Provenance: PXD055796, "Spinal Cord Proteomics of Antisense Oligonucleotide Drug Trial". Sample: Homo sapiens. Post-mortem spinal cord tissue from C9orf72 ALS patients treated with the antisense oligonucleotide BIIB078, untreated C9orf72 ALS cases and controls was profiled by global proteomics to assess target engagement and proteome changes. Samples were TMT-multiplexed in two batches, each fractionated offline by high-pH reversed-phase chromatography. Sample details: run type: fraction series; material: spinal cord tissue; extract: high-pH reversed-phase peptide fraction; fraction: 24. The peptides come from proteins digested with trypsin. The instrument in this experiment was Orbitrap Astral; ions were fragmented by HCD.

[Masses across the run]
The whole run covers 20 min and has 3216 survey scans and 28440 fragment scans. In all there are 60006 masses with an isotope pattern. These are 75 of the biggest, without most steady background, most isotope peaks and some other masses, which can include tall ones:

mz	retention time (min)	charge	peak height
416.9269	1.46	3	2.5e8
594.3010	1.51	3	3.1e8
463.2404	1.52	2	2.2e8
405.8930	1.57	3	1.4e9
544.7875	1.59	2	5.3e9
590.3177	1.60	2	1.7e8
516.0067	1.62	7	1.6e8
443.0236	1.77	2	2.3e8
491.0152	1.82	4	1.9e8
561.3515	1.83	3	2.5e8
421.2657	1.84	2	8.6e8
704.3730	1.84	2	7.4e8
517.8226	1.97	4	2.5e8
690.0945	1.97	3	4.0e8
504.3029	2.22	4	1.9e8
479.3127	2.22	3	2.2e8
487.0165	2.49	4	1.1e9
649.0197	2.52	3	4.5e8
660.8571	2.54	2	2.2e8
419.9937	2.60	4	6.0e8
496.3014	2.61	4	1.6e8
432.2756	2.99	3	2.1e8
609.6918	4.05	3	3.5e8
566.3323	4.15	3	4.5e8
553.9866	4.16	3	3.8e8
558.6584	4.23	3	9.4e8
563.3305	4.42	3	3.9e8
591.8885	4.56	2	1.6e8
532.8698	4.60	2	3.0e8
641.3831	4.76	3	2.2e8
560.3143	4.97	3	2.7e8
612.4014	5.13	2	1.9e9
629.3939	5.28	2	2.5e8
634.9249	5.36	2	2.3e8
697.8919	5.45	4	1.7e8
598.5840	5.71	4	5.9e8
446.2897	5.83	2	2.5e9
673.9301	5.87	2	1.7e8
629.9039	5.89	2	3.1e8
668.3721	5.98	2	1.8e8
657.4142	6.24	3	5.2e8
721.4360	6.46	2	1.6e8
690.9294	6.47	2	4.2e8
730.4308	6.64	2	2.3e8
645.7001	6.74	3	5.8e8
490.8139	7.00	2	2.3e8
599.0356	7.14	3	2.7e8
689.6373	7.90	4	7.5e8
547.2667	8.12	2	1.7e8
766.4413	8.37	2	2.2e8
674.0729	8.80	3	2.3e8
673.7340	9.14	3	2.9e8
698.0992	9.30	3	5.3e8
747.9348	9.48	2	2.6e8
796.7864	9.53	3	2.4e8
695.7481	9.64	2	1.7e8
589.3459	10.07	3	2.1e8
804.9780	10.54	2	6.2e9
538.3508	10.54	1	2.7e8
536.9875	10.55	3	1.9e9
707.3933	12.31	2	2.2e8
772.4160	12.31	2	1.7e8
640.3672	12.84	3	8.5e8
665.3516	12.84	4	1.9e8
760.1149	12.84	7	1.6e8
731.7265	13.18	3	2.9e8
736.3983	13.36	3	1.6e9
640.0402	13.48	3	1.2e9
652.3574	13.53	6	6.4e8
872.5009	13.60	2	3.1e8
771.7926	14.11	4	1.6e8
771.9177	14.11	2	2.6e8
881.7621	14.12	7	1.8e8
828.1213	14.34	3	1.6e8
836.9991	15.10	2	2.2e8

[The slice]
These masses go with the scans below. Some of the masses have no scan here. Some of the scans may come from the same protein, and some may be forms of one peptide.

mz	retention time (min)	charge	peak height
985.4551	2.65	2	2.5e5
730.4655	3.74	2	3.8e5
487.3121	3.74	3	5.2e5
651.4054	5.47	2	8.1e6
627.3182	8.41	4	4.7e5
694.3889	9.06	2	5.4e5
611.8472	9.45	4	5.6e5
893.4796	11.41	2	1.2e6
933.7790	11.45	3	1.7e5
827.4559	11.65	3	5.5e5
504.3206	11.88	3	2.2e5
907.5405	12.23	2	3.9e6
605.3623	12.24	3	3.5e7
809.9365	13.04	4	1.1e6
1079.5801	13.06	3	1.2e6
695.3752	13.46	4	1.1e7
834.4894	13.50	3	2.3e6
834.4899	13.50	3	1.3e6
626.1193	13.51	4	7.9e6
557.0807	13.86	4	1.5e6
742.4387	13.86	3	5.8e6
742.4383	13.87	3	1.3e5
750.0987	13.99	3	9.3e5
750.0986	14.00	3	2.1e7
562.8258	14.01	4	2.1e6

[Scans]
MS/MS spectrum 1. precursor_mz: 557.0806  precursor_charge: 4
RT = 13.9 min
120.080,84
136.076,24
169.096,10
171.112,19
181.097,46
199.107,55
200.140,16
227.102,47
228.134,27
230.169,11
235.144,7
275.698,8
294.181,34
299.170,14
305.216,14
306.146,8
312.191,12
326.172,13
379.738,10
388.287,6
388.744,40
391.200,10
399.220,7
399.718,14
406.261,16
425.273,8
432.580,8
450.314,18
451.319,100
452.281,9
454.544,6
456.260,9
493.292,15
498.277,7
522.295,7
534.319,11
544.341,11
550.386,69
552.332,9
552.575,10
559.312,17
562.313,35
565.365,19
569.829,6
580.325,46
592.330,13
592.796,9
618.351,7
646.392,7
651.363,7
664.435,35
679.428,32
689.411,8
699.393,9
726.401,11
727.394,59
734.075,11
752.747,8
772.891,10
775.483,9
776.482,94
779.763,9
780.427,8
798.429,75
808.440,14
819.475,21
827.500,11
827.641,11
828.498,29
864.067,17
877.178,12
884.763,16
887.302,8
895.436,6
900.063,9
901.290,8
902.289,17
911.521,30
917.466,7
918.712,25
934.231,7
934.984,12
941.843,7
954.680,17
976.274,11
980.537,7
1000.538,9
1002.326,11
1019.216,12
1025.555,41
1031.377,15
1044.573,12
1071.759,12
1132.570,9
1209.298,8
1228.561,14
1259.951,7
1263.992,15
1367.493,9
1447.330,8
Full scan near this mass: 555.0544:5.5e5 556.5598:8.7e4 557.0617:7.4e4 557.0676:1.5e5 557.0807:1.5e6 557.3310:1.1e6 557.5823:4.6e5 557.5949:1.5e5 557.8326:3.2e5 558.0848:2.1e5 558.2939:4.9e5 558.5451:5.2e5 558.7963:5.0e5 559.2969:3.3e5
Matched peaks:
120.080: Imm-F
171.112: PT-CO internal
181.097: PT-H2O internal
199.107: PT internal
200.140: LN-CO internal
227.102: PE internal
228.134: LN internal
275.698: y2++
294.181: LPT-H2O internal
299.170: ALN internal
305.216: intact tag
306.146: SFA internal
312.191: LPT internal
326.172: PEV internal
379.738: y4-H2O++
388.744: y4++
406.261: b1
425.273: LPTL internal
451.319: y1
493.292: b2
544.341: y7++
550.386: y2
552.332: a3
552.575: precursor-H2O++++
562.313: b3-H2O
580.325: b3
679.428: y3
699.393: a4
727.394: b4
776.482: y4
780.427: b5-H2O
798.429: b5
911.521: b6
1025.555: b7
Leading candidate: (tmtpro)-TSSFALNLPTLPEVK(tmtpro)
Probability correct: 99%
Other contenders: nothing close
From: Apolipoprotein B-100 (APOB, P04114)

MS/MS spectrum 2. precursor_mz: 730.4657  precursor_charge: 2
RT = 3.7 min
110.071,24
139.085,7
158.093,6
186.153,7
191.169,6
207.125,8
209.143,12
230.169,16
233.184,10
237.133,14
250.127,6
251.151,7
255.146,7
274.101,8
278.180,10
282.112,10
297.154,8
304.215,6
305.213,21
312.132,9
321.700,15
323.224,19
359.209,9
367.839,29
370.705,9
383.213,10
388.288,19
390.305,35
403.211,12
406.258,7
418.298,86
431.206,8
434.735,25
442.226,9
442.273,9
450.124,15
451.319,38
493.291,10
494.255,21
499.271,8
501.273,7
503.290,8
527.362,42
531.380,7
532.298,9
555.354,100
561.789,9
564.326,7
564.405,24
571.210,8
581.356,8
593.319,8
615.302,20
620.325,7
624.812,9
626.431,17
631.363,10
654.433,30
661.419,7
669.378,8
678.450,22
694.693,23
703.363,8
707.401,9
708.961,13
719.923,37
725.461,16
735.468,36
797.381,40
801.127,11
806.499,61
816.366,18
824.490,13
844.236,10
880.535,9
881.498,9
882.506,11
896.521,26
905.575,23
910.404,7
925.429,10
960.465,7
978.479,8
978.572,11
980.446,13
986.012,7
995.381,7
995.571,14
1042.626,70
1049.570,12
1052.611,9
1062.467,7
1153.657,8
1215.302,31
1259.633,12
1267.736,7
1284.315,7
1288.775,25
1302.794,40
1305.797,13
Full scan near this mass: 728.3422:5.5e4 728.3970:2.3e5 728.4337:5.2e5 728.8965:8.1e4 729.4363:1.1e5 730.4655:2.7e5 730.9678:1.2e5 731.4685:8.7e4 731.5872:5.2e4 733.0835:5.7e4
Matched peaks:
110.071: Imm-H
305.213: intact tag
390.305: a1
418.298: b1
451.319: y1
527.362: a2
555.354: b2
564.405: y2
626.431: a3
654.433: b3
661.419: y3-NH3
678.450: y3
725.461: b4
735.468: y4
806.499: y5
896.521: b6
905.575: y6
1042.626: y7
Leading candidate: (tmtpro)-LHVAGNLK(tmtpro)
Probability correct: 99%
Other contenders: nothing close
From: Apolipoprotein B-100 (APOB, P04114)

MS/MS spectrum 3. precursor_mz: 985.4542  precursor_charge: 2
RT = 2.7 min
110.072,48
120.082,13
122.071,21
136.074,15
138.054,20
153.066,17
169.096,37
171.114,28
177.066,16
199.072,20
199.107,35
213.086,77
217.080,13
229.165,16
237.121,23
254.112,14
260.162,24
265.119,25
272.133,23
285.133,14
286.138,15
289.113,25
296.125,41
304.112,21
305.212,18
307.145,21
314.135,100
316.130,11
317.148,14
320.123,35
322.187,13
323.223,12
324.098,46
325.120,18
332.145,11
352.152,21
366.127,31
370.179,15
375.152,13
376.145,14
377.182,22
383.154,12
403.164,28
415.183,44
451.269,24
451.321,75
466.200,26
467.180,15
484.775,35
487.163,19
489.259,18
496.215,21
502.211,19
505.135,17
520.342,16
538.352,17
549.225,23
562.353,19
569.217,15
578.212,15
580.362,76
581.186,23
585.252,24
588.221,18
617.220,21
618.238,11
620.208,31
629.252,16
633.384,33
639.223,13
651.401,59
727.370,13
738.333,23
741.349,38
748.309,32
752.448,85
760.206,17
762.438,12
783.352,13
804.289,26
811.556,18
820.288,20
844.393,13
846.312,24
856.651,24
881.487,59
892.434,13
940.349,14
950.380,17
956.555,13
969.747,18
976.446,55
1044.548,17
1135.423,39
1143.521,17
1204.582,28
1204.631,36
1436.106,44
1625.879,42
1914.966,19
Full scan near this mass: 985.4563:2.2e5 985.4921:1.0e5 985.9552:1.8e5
Matched peaks:
136.074: Imm-Y
171.114: a2
199.107: b2
286.138: a3
296.125: b3-H2O
304.112: DTS internal
305.212: intact tag
314.135: b3
352.152: STY internal
415.183: b4
451.321: y1
487.163: YC(cam)Y internal
502.211: b5
562.353: y2-H2O
580.362: y2
585.252: b6-H2O
633.384: y3-H2O
651.401: y3
748.309: b7-H2O
752.448: y4
881.487: y5
976.446: precursor-H2O++
1044.548: y6
1204.582: y7
Leading candidate: TPDTSTYC(cam)YETAEK(tmtpro)
Probability correct: 99%
Other contenders: nothing close
From: Microtubule-associated protein 1B (MAP1B, P46821)

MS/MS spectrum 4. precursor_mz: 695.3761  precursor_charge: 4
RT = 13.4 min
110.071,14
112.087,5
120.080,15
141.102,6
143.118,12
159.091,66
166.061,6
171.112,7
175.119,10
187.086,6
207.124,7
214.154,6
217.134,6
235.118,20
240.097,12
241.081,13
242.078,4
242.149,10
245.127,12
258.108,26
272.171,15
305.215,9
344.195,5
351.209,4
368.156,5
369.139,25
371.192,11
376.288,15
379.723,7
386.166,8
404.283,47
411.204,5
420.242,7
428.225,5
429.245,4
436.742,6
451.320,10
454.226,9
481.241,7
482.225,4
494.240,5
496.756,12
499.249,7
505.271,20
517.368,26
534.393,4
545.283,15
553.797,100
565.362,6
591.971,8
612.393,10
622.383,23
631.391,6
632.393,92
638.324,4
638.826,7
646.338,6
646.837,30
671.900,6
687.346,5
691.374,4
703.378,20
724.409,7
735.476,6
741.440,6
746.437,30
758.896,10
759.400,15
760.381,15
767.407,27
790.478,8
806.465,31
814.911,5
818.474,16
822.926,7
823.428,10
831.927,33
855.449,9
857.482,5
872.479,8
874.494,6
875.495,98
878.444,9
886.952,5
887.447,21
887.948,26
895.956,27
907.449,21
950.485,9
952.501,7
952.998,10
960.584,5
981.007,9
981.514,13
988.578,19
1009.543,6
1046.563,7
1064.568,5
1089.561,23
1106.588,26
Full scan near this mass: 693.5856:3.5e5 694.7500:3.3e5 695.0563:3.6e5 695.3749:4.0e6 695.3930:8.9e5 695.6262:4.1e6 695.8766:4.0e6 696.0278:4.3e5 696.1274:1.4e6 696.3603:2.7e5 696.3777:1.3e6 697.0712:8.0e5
Matched peaks:
110.071: Imm-H
112.087: Imm-R-NH3
143.118: GL-CO internal
159.091: Imm-W
171.112: GL internal
175.119: y1
207.124: PH-CO internal
214.154: LQ-CO internal
235.118: PH internal
240.097: QE-H2O internal
242.149: LQ internal
258.108: QE internal
272.171: y2
305.215: intact tag
368.156: QEQ-H2O internal
371.192: LQE internal
376.288: a1
386.166: QEQ internal
404.283: b1
428.225: y7-NH3++
436.742: y7++
496.756: y8-NH3++
499.249: LQEQ internal
505.271: y8++
517.368: b2
545.283: y9-NH3++
553.797: y9++
612.393: y5
632.393: b3
638.324: y10-NH3++
638.826: y10-NH3++ isotope
646.837: y10++
703.378: y11++
724.409: y6-NH3
741.440: y6
758.896: y12-NH3++
759.400: y12-NH3++ isotope
767.407: y12++
790.478: a4
818.474: b4
822.926: y13-H2O++
823.428: y13-H2O++ isotope
831.927: y13++
855.449: y7-NH3
857.482: b5-H2O
872.479: y7
875.495: b5
886.952: y14-H2O++
887.447: y14-NH3++
887.948: y14-NH3++ isotope
895.956: y14++
952.501: y15++
952.998: y15++ isotope
960.584: a6
981.007: y16++
981.514: y16++ isotope
988.578: b6
1009.543: y8
1089.561: y9-NH3
1106.588: y9
Leading candidate: (tmtpro)-VLDWGLQEQLWPHMEALRPR
Probability correct: 99%
Other contenders: nothing close
From: Inositol-3-phosphate synthase 1 (ISYNA1, Q9NPH2)

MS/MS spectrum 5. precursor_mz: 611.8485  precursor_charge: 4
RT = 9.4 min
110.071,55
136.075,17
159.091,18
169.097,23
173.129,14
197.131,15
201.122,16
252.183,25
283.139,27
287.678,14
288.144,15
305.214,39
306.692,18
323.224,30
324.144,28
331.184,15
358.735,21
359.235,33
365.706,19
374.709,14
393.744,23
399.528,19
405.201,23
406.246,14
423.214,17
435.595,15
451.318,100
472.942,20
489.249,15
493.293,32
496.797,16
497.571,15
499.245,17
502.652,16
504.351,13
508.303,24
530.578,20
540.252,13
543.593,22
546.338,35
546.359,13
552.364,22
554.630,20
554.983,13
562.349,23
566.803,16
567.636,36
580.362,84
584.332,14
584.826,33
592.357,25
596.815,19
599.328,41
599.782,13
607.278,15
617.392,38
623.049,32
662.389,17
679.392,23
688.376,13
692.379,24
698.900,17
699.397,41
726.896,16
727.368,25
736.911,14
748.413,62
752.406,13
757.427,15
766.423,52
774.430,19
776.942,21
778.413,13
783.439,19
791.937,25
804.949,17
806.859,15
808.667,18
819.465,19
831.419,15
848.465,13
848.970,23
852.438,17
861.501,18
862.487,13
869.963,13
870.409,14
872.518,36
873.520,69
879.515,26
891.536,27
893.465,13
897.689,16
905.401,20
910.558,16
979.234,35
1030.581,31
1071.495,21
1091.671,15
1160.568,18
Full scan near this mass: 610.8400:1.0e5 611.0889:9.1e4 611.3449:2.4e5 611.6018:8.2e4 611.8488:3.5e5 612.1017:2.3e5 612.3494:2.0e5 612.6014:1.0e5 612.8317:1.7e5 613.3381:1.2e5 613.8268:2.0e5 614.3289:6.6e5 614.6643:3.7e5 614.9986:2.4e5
Matched peaks:
110.071: Imm-H
159.091: Imm-W
283.139: PAN internal
305.214: intact tag
423.214: VWH internal
451.318: y1
493.293: b2
562.349: y2-H2O
580.362: y2
584.332: y8++
592.357: b3
679.392: b4
698.900: b10-H2O++
726.896: y10++
748.413: b5-H2O
766.423: b5
774.430: y11-H2O++
783.439: y11++
791.937: b12++
848.970: b13++
861.501: b6-H2O
862.487: y5
879.515: b6
1030.581: y7
1091.671: b8
Leading candidate: (tmtpro)-TSVSSLIVWHPANPAEK(tmtpro)
Probability correct: 99%
Other contenders: nothing close
From: Microtubule-associated protein 1B (MAP1B, P46821)

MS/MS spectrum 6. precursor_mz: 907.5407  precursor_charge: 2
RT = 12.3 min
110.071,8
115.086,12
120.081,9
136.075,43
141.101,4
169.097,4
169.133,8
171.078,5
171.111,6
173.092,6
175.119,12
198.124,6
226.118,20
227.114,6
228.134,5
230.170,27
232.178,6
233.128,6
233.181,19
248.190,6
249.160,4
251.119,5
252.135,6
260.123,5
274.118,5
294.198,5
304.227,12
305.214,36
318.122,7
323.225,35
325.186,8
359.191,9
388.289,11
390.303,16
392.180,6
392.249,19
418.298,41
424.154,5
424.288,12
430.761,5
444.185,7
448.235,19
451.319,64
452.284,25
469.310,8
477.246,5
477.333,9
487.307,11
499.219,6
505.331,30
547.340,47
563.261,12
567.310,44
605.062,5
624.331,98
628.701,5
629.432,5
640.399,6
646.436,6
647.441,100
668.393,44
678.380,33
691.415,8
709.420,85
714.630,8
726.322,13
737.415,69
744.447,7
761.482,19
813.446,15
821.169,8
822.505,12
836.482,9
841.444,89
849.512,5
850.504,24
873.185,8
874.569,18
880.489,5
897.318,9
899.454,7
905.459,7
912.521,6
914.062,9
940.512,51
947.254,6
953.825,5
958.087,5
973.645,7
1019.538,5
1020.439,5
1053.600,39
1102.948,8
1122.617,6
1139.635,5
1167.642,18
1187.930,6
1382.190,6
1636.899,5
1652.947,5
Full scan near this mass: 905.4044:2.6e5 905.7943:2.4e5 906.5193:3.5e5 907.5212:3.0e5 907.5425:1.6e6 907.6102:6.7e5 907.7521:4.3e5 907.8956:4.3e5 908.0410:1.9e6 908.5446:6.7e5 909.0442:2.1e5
Matched peaks:
136.075: Imm-Y
305.214: intact tag
325.186: LNP internal
390.303: a1
418.298: b1
424.154: EMY internal
451.319: y1
547.340: b2
629.432: y3-H2O
647.441: y3
678.380: b3
761.482: y4
813.446: a4
841.444: b4
874.569: y5
912.521: a5
940.512: b5
1053.600: b6
1167.642: b7
Leading candidate: (tmtpro)-LEMYVLNPVK(tmtpro)
Probability correct: 99%
Other contenders: nothing close
From: Microtubule-associated protein 1B (MAP1B, P46821)

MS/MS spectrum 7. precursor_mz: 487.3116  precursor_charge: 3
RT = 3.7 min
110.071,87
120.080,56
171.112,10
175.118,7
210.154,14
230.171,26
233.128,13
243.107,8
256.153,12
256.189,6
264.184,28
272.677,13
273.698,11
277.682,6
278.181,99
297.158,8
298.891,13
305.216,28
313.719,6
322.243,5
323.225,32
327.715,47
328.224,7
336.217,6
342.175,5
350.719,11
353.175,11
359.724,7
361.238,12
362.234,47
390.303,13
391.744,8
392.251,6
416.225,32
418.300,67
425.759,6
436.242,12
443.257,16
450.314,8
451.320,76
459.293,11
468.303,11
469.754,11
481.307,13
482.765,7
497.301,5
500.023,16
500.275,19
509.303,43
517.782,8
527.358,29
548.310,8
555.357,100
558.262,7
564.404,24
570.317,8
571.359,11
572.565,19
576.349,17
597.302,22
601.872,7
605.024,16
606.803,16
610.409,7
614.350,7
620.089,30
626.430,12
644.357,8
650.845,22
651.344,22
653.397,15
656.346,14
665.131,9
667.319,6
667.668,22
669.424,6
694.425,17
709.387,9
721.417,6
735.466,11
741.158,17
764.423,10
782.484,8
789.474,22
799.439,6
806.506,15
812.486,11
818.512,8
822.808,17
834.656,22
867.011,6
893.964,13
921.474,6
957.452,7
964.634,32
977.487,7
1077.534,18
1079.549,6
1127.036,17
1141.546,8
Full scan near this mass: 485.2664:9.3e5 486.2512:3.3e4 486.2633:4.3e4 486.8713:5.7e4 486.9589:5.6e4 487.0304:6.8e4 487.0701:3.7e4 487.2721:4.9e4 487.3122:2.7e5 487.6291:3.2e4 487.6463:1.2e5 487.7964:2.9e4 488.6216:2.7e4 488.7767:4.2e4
The same neutral mass as scan 2, in a different charge state and at about the same time. Shared peaks include that scan's b1, b2, y1, y2, y4 and y5.
Matched peaks:
110.071: Imm-H
243.107: AGN internal
278.181: b2++
305.216: intact tag
327.715: b3++
342.175: VAGN internal
359.724: y4-NH3++
390.303: a1
391.744: b5++
418.300: b1
451.320: y1
481.307: precursor-H2O+++
527.358: a2
555.357: b2
564.404: y2
626.430: a3
735.466: y4
782.484: b5
789.474: y5-NH3
806.506: y5
Leading candidate: (tmtpro)-LHVAGNLK(tmtpro)
Probability correct: 99%
Other contenders: nothing close
From: Apolipoprotein B-100 (APOB, P04114)

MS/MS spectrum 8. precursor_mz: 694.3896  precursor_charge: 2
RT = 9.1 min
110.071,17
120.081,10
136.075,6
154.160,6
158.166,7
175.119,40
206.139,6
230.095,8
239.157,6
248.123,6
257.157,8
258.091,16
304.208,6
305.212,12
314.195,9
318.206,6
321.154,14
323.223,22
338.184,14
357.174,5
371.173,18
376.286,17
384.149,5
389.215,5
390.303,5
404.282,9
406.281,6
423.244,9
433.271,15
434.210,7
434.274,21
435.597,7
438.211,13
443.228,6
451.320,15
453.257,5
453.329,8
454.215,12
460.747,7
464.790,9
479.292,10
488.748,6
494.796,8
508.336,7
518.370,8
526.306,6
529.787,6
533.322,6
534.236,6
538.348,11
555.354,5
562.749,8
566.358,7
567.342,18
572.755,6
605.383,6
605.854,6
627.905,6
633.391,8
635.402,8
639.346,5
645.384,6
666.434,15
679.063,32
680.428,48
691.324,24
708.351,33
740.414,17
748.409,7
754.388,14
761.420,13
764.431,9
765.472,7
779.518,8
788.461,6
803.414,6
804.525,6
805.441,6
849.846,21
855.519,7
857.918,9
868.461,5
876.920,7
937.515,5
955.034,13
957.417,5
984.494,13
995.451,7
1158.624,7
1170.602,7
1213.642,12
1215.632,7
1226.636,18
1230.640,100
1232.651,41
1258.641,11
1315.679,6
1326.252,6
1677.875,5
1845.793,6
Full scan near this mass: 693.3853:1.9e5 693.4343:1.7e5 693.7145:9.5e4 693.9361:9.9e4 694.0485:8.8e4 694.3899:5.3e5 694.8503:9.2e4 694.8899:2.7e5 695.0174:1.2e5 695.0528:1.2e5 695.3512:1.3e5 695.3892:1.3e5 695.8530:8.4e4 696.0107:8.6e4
Matched peaks:
136.075: Imm-Y
175.119: y1
305.212: intact tag
321.154: y2-NH3
338.184: y2
371.173: LPC(cam) internal
376.286: a1
404.282: b1
534.236: YLPC(cam) internal
567.342: b2
680.428: b3
691.324: y5-NH3
708.351: y5
937.515: b5
984.494: y7
1213.642: b7
Leading candidate: (tmtpro)-VYLPC(cam)IYR
Probability correct: 98%
Other contenders: nothing close
From: Methanethiol oxidase (SELENBP1, Q13228)

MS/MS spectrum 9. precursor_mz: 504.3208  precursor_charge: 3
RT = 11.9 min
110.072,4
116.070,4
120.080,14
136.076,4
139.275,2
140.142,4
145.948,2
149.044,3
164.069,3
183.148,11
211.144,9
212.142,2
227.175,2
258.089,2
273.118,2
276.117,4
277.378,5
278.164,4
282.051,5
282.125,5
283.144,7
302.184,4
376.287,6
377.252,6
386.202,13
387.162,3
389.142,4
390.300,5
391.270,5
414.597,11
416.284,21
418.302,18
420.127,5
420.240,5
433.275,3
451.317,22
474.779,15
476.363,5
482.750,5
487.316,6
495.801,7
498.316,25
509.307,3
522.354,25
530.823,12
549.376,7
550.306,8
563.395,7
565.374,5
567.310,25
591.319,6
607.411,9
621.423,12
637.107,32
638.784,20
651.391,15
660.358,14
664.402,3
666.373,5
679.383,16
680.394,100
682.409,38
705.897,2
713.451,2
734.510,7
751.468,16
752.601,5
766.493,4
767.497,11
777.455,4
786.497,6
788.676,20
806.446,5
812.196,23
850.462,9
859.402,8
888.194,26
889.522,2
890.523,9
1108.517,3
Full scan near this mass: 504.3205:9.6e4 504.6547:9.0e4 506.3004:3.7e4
Matched peaks:
120.080: Imm-F
416.284: y5++
420.240: b1
451.317: y1
498.316: precursor-H2O+++
522.354: y2
567.310: b2
621.423: y3
680.394: b3
734.510: y4
777.455: b4
890.523: b5
Leading candidate: (tmtpro)-DFLPLVAK(tmtpro)
Probability correct: 99%
Other contenders: nothing close
From: Dihydropyrimidine dehydrogenase [NADP(+)] (DPYD, Q12882)

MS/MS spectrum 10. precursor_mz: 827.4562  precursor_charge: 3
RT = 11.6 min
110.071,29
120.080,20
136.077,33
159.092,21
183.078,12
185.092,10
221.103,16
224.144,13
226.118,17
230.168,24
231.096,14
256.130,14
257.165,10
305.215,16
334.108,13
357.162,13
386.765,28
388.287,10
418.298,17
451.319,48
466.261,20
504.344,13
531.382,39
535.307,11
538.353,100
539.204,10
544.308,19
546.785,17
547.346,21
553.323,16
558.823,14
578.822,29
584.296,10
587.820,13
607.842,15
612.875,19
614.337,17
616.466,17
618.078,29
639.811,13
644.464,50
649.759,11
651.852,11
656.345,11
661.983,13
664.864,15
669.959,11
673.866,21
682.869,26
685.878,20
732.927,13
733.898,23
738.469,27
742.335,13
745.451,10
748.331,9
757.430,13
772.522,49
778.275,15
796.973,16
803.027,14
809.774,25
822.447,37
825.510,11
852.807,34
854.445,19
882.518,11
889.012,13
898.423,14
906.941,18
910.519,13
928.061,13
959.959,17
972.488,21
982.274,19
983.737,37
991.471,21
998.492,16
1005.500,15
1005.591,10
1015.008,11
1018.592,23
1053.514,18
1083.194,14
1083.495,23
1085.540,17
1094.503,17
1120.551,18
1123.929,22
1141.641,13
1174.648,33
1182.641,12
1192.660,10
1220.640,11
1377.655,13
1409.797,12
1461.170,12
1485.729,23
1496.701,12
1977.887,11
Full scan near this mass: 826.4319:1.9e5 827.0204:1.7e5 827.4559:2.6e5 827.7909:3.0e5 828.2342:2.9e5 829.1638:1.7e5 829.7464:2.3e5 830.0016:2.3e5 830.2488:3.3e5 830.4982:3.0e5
Matched peaks:
136.077: Imm-Y
305.215: intact tag
334.108: MDS internal
418.298: b1
451.319: y1
531.382: b2
538.353: y2
558.823: y8++
616.466: a3
644.464: b3
738.469: y4
772.522: b4
825.510: y5
882.518: y6
1018.592: b6
1174.648: b8-H2O
1192.660: b8
Leading candidate: (tmtpro)-LLLQMDSSATAYGSTVSK(tmtpro)
Probability correct: 99%
Other contenders: nothing close
From: Apolipoprotein B-100 (APOB, P04114)

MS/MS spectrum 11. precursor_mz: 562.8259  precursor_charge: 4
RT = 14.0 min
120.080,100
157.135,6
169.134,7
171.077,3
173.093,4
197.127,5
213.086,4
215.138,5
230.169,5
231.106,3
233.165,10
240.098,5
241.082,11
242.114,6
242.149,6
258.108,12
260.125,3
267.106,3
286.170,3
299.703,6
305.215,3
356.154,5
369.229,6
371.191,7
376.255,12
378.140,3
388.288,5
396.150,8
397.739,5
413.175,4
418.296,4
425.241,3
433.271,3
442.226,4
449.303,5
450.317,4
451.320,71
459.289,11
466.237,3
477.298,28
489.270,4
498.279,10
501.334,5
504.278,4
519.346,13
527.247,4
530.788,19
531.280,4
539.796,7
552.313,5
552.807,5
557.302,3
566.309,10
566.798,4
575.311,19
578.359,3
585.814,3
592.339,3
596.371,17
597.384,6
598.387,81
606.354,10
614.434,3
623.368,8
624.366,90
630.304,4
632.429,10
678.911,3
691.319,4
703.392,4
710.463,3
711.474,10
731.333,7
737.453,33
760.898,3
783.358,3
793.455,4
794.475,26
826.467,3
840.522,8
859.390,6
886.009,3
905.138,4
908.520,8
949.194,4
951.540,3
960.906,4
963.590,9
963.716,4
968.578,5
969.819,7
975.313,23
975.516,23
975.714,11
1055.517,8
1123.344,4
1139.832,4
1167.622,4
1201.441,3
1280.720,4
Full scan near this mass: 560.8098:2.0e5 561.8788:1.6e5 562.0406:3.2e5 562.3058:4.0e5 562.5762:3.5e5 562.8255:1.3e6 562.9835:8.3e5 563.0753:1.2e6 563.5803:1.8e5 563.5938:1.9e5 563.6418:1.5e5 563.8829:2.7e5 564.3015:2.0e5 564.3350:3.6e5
Matched peaks:
120.080: Imm-F
173.093: TA internal
240.098: QE-H2O internal
242.114: STA-H2O internal
242.149: IQ internal
258.108: QE internal
260.125: STA internal
299.703: y2++
305.215: intact tag
371.191: IQE internal
376.255: b1
449.303: a2
451.320: y1
459.289: b2-H2O
477.298: b2
596.371: a3
598.387: y2
606.354: b3-H2O
624.366: b3
711.474: y3
737.453: b4
794.475: b5
840.522: y4
908.520: b6
951.540: y5-NH3
968.578: y5
1167.622: b9
1280.720: b10
Leading candidate: (tmtpro)-ATFIGNSTAIQELFK(tmtpro)
Probability correct: 99%
Other contenders: nothing close
From: Tubulin beta-4B chain (TUBB4B, P68371) (or a close relative)

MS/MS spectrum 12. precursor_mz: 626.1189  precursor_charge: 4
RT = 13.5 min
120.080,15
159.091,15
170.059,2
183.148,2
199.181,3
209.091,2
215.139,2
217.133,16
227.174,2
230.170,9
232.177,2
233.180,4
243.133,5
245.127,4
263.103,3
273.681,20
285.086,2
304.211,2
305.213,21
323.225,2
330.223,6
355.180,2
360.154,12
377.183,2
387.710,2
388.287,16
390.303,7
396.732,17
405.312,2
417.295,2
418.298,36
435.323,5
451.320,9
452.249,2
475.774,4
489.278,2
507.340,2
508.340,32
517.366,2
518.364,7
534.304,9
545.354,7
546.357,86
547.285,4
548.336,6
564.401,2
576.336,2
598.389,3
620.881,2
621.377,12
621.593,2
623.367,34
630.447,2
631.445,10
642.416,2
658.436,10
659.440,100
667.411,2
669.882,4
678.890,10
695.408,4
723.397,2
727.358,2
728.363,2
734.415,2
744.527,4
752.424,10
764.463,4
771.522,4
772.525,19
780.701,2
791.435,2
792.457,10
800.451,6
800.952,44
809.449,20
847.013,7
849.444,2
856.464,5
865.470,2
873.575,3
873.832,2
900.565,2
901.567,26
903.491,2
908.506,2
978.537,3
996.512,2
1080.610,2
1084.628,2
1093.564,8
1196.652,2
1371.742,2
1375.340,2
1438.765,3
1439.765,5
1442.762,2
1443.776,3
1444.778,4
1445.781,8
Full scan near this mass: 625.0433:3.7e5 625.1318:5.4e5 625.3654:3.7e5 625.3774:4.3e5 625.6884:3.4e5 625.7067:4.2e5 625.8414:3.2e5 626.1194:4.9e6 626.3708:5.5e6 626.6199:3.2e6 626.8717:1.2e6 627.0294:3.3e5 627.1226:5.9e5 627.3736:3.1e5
Matched peaks:
120.080: Imm-F
159.091: Imm-W
199.181: LL-CO internal
215.139: LE-CO internal
217.133: PF-CO internal
227.174: LL internal
243.133: LE internal
245.127: PF internal
263.103: FD internal
305.213: intact tag
360.154: PFD internal
390.303: a1
418.298: b1
451.320: y1
508.340: y2
518.364: a2
534.304: y8+++
546.357: b2
548.336: DK(tmtpro) internal
621.377: y5++
623.367: y3
631.445: a3
642.416: b3-NH3
659.440: b3
669.882: y6-H2O++
678.890: y6++
695.408: FDK(tmtpro) internal
734.415: DK(tmtpro)W internal
744.527: a4
752.424: y7++
772.525: b4
791.435: y4-H2O
792.457: PFDK(tmtpro) internal
800.952: y8++
809.449: y4
847.013: b9++
849.444: DK(tmtpro)WD internal
856.464: y9-H2O++
865.470: y9++
873.575: a5
901.567: b5
978.537: PFDK(tmtpro)W internal
1093.564: PFDK(tmtpro)WD internal
Leading candidate: (tmtpro)-LQLLEPFDK(tmtpro)WDGK(tmtpro)
Probability correct: 99%
Other contenders: nothing close
From: Aconitate hydratase, mitochondrial (ACO2, Q99798)

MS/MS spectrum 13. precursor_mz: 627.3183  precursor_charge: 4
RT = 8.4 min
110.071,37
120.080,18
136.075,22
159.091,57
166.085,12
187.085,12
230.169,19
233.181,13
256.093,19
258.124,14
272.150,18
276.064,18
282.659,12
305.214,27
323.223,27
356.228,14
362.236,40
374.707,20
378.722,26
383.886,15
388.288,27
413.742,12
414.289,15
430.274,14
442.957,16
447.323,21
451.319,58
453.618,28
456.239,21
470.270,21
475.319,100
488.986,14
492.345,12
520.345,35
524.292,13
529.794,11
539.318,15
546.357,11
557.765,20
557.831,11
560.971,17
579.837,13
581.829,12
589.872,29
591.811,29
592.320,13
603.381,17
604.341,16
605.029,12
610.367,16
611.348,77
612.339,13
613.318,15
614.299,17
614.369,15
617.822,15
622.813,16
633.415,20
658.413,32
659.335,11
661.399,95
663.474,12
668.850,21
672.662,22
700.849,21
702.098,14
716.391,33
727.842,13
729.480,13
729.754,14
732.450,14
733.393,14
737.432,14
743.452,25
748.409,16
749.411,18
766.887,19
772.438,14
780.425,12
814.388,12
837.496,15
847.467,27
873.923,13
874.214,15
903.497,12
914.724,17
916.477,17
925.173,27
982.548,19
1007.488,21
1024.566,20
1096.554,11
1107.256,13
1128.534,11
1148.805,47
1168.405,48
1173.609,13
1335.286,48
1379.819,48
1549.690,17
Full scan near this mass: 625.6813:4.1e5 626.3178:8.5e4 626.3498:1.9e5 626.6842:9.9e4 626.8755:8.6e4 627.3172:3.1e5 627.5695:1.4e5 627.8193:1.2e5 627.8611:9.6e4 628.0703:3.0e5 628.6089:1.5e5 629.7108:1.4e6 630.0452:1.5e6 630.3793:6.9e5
Matched peaks:
110.071: Imm-H
136.075: Imm-Y
159.091: Imm-W
305.214: intact tag
362.236: b1
374.707: y3++
447.323: a2
451.319: y1
456.239: y4++
475.319: b2
591.811: y7++
611.348: y2
622.813: precursor-H2O++++
661.399: b3
668.850: y9-CH4SO++
700.849: y9++
748.409: y3
847.467: b5
1007.488: b6
1024.566: y5
Leading candidate: (tmtpro)-GLWADC(cam)VM(ox)ATGLYHC(cam)K(tmtpro)
Probability correct: 99%
Other contenders: nothing close
From: Claudin-11 (CLDN11, O75508)

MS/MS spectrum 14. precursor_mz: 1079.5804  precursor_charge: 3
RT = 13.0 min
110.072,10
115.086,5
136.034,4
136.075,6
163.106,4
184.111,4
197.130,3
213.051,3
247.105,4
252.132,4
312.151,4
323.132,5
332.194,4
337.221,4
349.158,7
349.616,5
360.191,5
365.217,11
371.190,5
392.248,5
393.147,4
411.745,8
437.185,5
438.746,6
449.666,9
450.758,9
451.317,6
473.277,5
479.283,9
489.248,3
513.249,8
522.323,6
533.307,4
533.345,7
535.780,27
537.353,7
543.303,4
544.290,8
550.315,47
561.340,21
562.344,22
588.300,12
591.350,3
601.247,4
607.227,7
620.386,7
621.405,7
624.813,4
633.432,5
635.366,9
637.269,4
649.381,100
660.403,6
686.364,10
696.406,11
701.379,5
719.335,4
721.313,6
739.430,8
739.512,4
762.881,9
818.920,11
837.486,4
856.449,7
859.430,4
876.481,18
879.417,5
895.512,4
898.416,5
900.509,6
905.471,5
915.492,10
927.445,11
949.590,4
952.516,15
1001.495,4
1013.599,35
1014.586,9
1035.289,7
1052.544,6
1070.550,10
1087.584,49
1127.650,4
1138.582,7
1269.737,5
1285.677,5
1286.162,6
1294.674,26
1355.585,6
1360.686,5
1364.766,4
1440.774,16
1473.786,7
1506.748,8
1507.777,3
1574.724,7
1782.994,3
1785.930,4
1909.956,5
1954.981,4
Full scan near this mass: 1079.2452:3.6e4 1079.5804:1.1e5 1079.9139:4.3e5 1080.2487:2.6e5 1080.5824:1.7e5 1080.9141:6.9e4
Matched peaks:
110.072: Imm-H
136.075: Imm-Y
197.130: VP internal
252.132: PPG internal
349.158: PNH internal
360.191: PVY internal
365.217: AVPP internal
392.248: b1
437.185: LC(cam)Y internal
438.746: y5++
451.317: y1
473.277: LPVY internal
479.283: b2
522.323: a3
535.780: y7-NH3++
544.290: y7++
550.315: b3
561.340: PPGLPV internal
588.300: PVYLD internal
635.366: y3-NH3
637.269: PNHSNS internal
649.381: b4
739.430: y4
818.920: y11++
876.481: y5
900.509: b7
1013.599: b8
1070.550: y7-NH3
1087.584: y7
1285.677: y20-H2O++
1286.162: y20-NH3++
1294.674: y20++
1506.748: y10-NH3
Leading candidate: (tmtpro)-SSAVPPGLPVYLDLC(cam)YIPNHSNSK(tmtpro)
Probability correct: 90%
Other contenders: nothing close
From: Microtubule-associated protein 1B (MAP1B, P46821)

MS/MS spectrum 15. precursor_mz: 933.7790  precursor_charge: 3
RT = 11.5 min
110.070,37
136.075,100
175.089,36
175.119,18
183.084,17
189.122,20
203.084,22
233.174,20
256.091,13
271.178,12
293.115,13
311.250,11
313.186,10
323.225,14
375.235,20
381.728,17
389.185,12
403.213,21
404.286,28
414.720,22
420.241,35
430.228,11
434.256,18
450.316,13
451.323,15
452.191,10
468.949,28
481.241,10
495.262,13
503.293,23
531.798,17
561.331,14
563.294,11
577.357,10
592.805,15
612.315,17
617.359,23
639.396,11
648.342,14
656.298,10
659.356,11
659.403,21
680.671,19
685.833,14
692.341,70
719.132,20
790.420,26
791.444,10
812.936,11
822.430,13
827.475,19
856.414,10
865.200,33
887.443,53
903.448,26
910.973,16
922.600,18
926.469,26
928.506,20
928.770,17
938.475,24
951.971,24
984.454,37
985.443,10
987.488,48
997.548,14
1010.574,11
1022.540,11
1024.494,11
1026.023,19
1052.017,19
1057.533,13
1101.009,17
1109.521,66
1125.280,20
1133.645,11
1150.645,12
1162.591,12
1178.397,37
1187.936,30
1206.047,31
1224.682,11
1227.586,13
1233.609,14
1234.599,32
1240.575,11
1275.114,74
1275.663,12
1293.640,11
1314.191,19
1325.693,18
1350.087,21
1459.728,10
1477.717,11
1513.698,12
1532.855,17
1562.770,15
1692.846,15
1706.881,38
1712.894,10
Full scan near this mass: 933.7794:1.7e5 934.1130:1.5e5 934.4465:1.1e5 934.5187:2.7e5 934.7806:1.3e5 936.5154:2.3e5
Matched peaks:
136.075: Imm-Y
189.122: y2
434.256: b1
563.294: b2
659.403: PEK(tmtpro) internal
692.341: b3
812.936: b8-H2O++
822.430: EK(tmtpro)ME internal
887.443: b9++
951.971: b10++
984.454: b5
987.488: b11++
1052.017: b12++
1101.009: b13-NH3++
1109.521: b13++
1240.575: b15++
Leading candidate: (tmtpro)-EEEYEPEK(tmtpro)MEAEDYVMAV
Probability correct: 99%
Other contenders: nothing close
From: Microtubule-associated protein 1B (MAP1B, P46821)

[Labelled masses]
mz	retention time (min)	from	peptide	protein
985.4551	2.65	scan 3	TPDTSTYC(cam)YETAEK(tmtpro)	MAP1B
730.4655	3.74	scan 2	(tmtpro)-LHVAGNLK(tmtpro)	APOB
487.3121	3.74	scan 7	(tmtpro)-LHVAGNLK(tmtpro)	APOB
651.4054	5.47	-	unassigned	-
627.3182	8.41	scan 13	(tmtpro)-GLWADC(cam)VM(ox)ATGLYHC(cam)K(tmtpro)	CLDN11
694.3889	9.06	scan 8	(tmtpro)-VYLPC(cam)IYR	SELENBP1
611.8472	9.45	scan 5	(tmtpro)-TSVSSLIVWHPANPAEK(tmtpro)	MAP1B
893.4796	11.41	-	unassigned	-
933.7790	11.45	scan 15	(tmtpro)-EEEYEPEK(tmtpro)MEAEDYVMAV	MAP1B
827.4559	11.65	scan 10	(tmtpro)-LLLQMDSSATAYGSTVSK(tmtpro)	APOB
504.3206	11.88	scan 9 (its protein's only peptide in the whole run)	(tmtpro)-DFLPLVAK(tmtpro)	DPYD (rests on one peptide)
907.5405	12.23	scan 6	(tmtpro)-LEMYVLNPVK(tmtpro)	MAP1B
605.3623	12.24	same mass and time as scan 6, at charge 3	(tmtpro)-LEMYVLNPVK(tmtpro)	MAP1B
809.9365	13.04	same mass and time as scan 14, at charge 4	(tmtpro)-SSAVPPGLPVYLDLC(cam)YIPNHSNSK(tmtpro)	MAP1B
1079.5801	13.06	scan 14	(tmtpro)-SSAVPPGLPVYLDLC(cam)YIPNHSNSK(tmtpro)	MAP1B
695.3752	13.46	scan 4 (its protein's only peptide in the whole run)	(tmtpro)-VLDWGLQEQLWPHMEALRPR	ISYNA1 (rests on one peptide)
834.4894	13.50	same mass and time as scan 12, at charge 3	(tmtpro)-LQLLEPFDK(tmtpro)WDGK(tmtpro)	ACO2
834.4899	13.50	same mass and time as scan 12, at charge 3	(tmtpro)-LQLLEPFDK(tmtpro)WDGK(tmtpro)	ACO2
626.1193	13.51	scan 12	(tmtpro)-LQLLEPFDK(tmtpro)WDGK(tmtpro)	ACO2
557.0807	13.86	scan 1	(tmtpro)-TSSFALNLPTLPEVK(tmtpro)	APOB
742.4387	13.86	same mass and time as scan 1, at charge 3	(tmtpro)-TSSFALNLPTLPEVK(tmtpro)	APOB
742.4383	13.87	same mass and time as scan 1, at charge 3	(tmtpro)-TSSFALNLPTLPEVK(tmtpro)	APOB
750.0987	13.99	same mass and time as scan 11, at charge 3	(tmtpro)-ATFIGNSTAIQELFK(tmtpro)	TUBB4B (or a close relative)
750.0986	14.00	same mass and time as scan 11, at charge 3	(tmtpro)-ATFIGNSTAIQELFK(tmtpro)	TUBB4B (or a close relative)
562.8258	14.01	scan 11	(tmtpro)-ATFIGNSTAIQELFK(tmtpro)	TUBB4B (or a close relative)

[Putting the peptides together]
- Scans 1, 2, 7 and 10: 3 peptides of Apolipoprotein B-100 (APOB, P04114). These scans cover residues 1146-1163, 1821-1828 and 3776-3790 of its 4563 residues.
- Scans 3, 5, 6, 14 and 15: 5 peptides of Microtubule-associated protein 1B (MAP1B, P46821). These scans cover residues 420-429, 467-483, 1031-1048, 2034-2047 and 2347-2370 of its 2468 residues.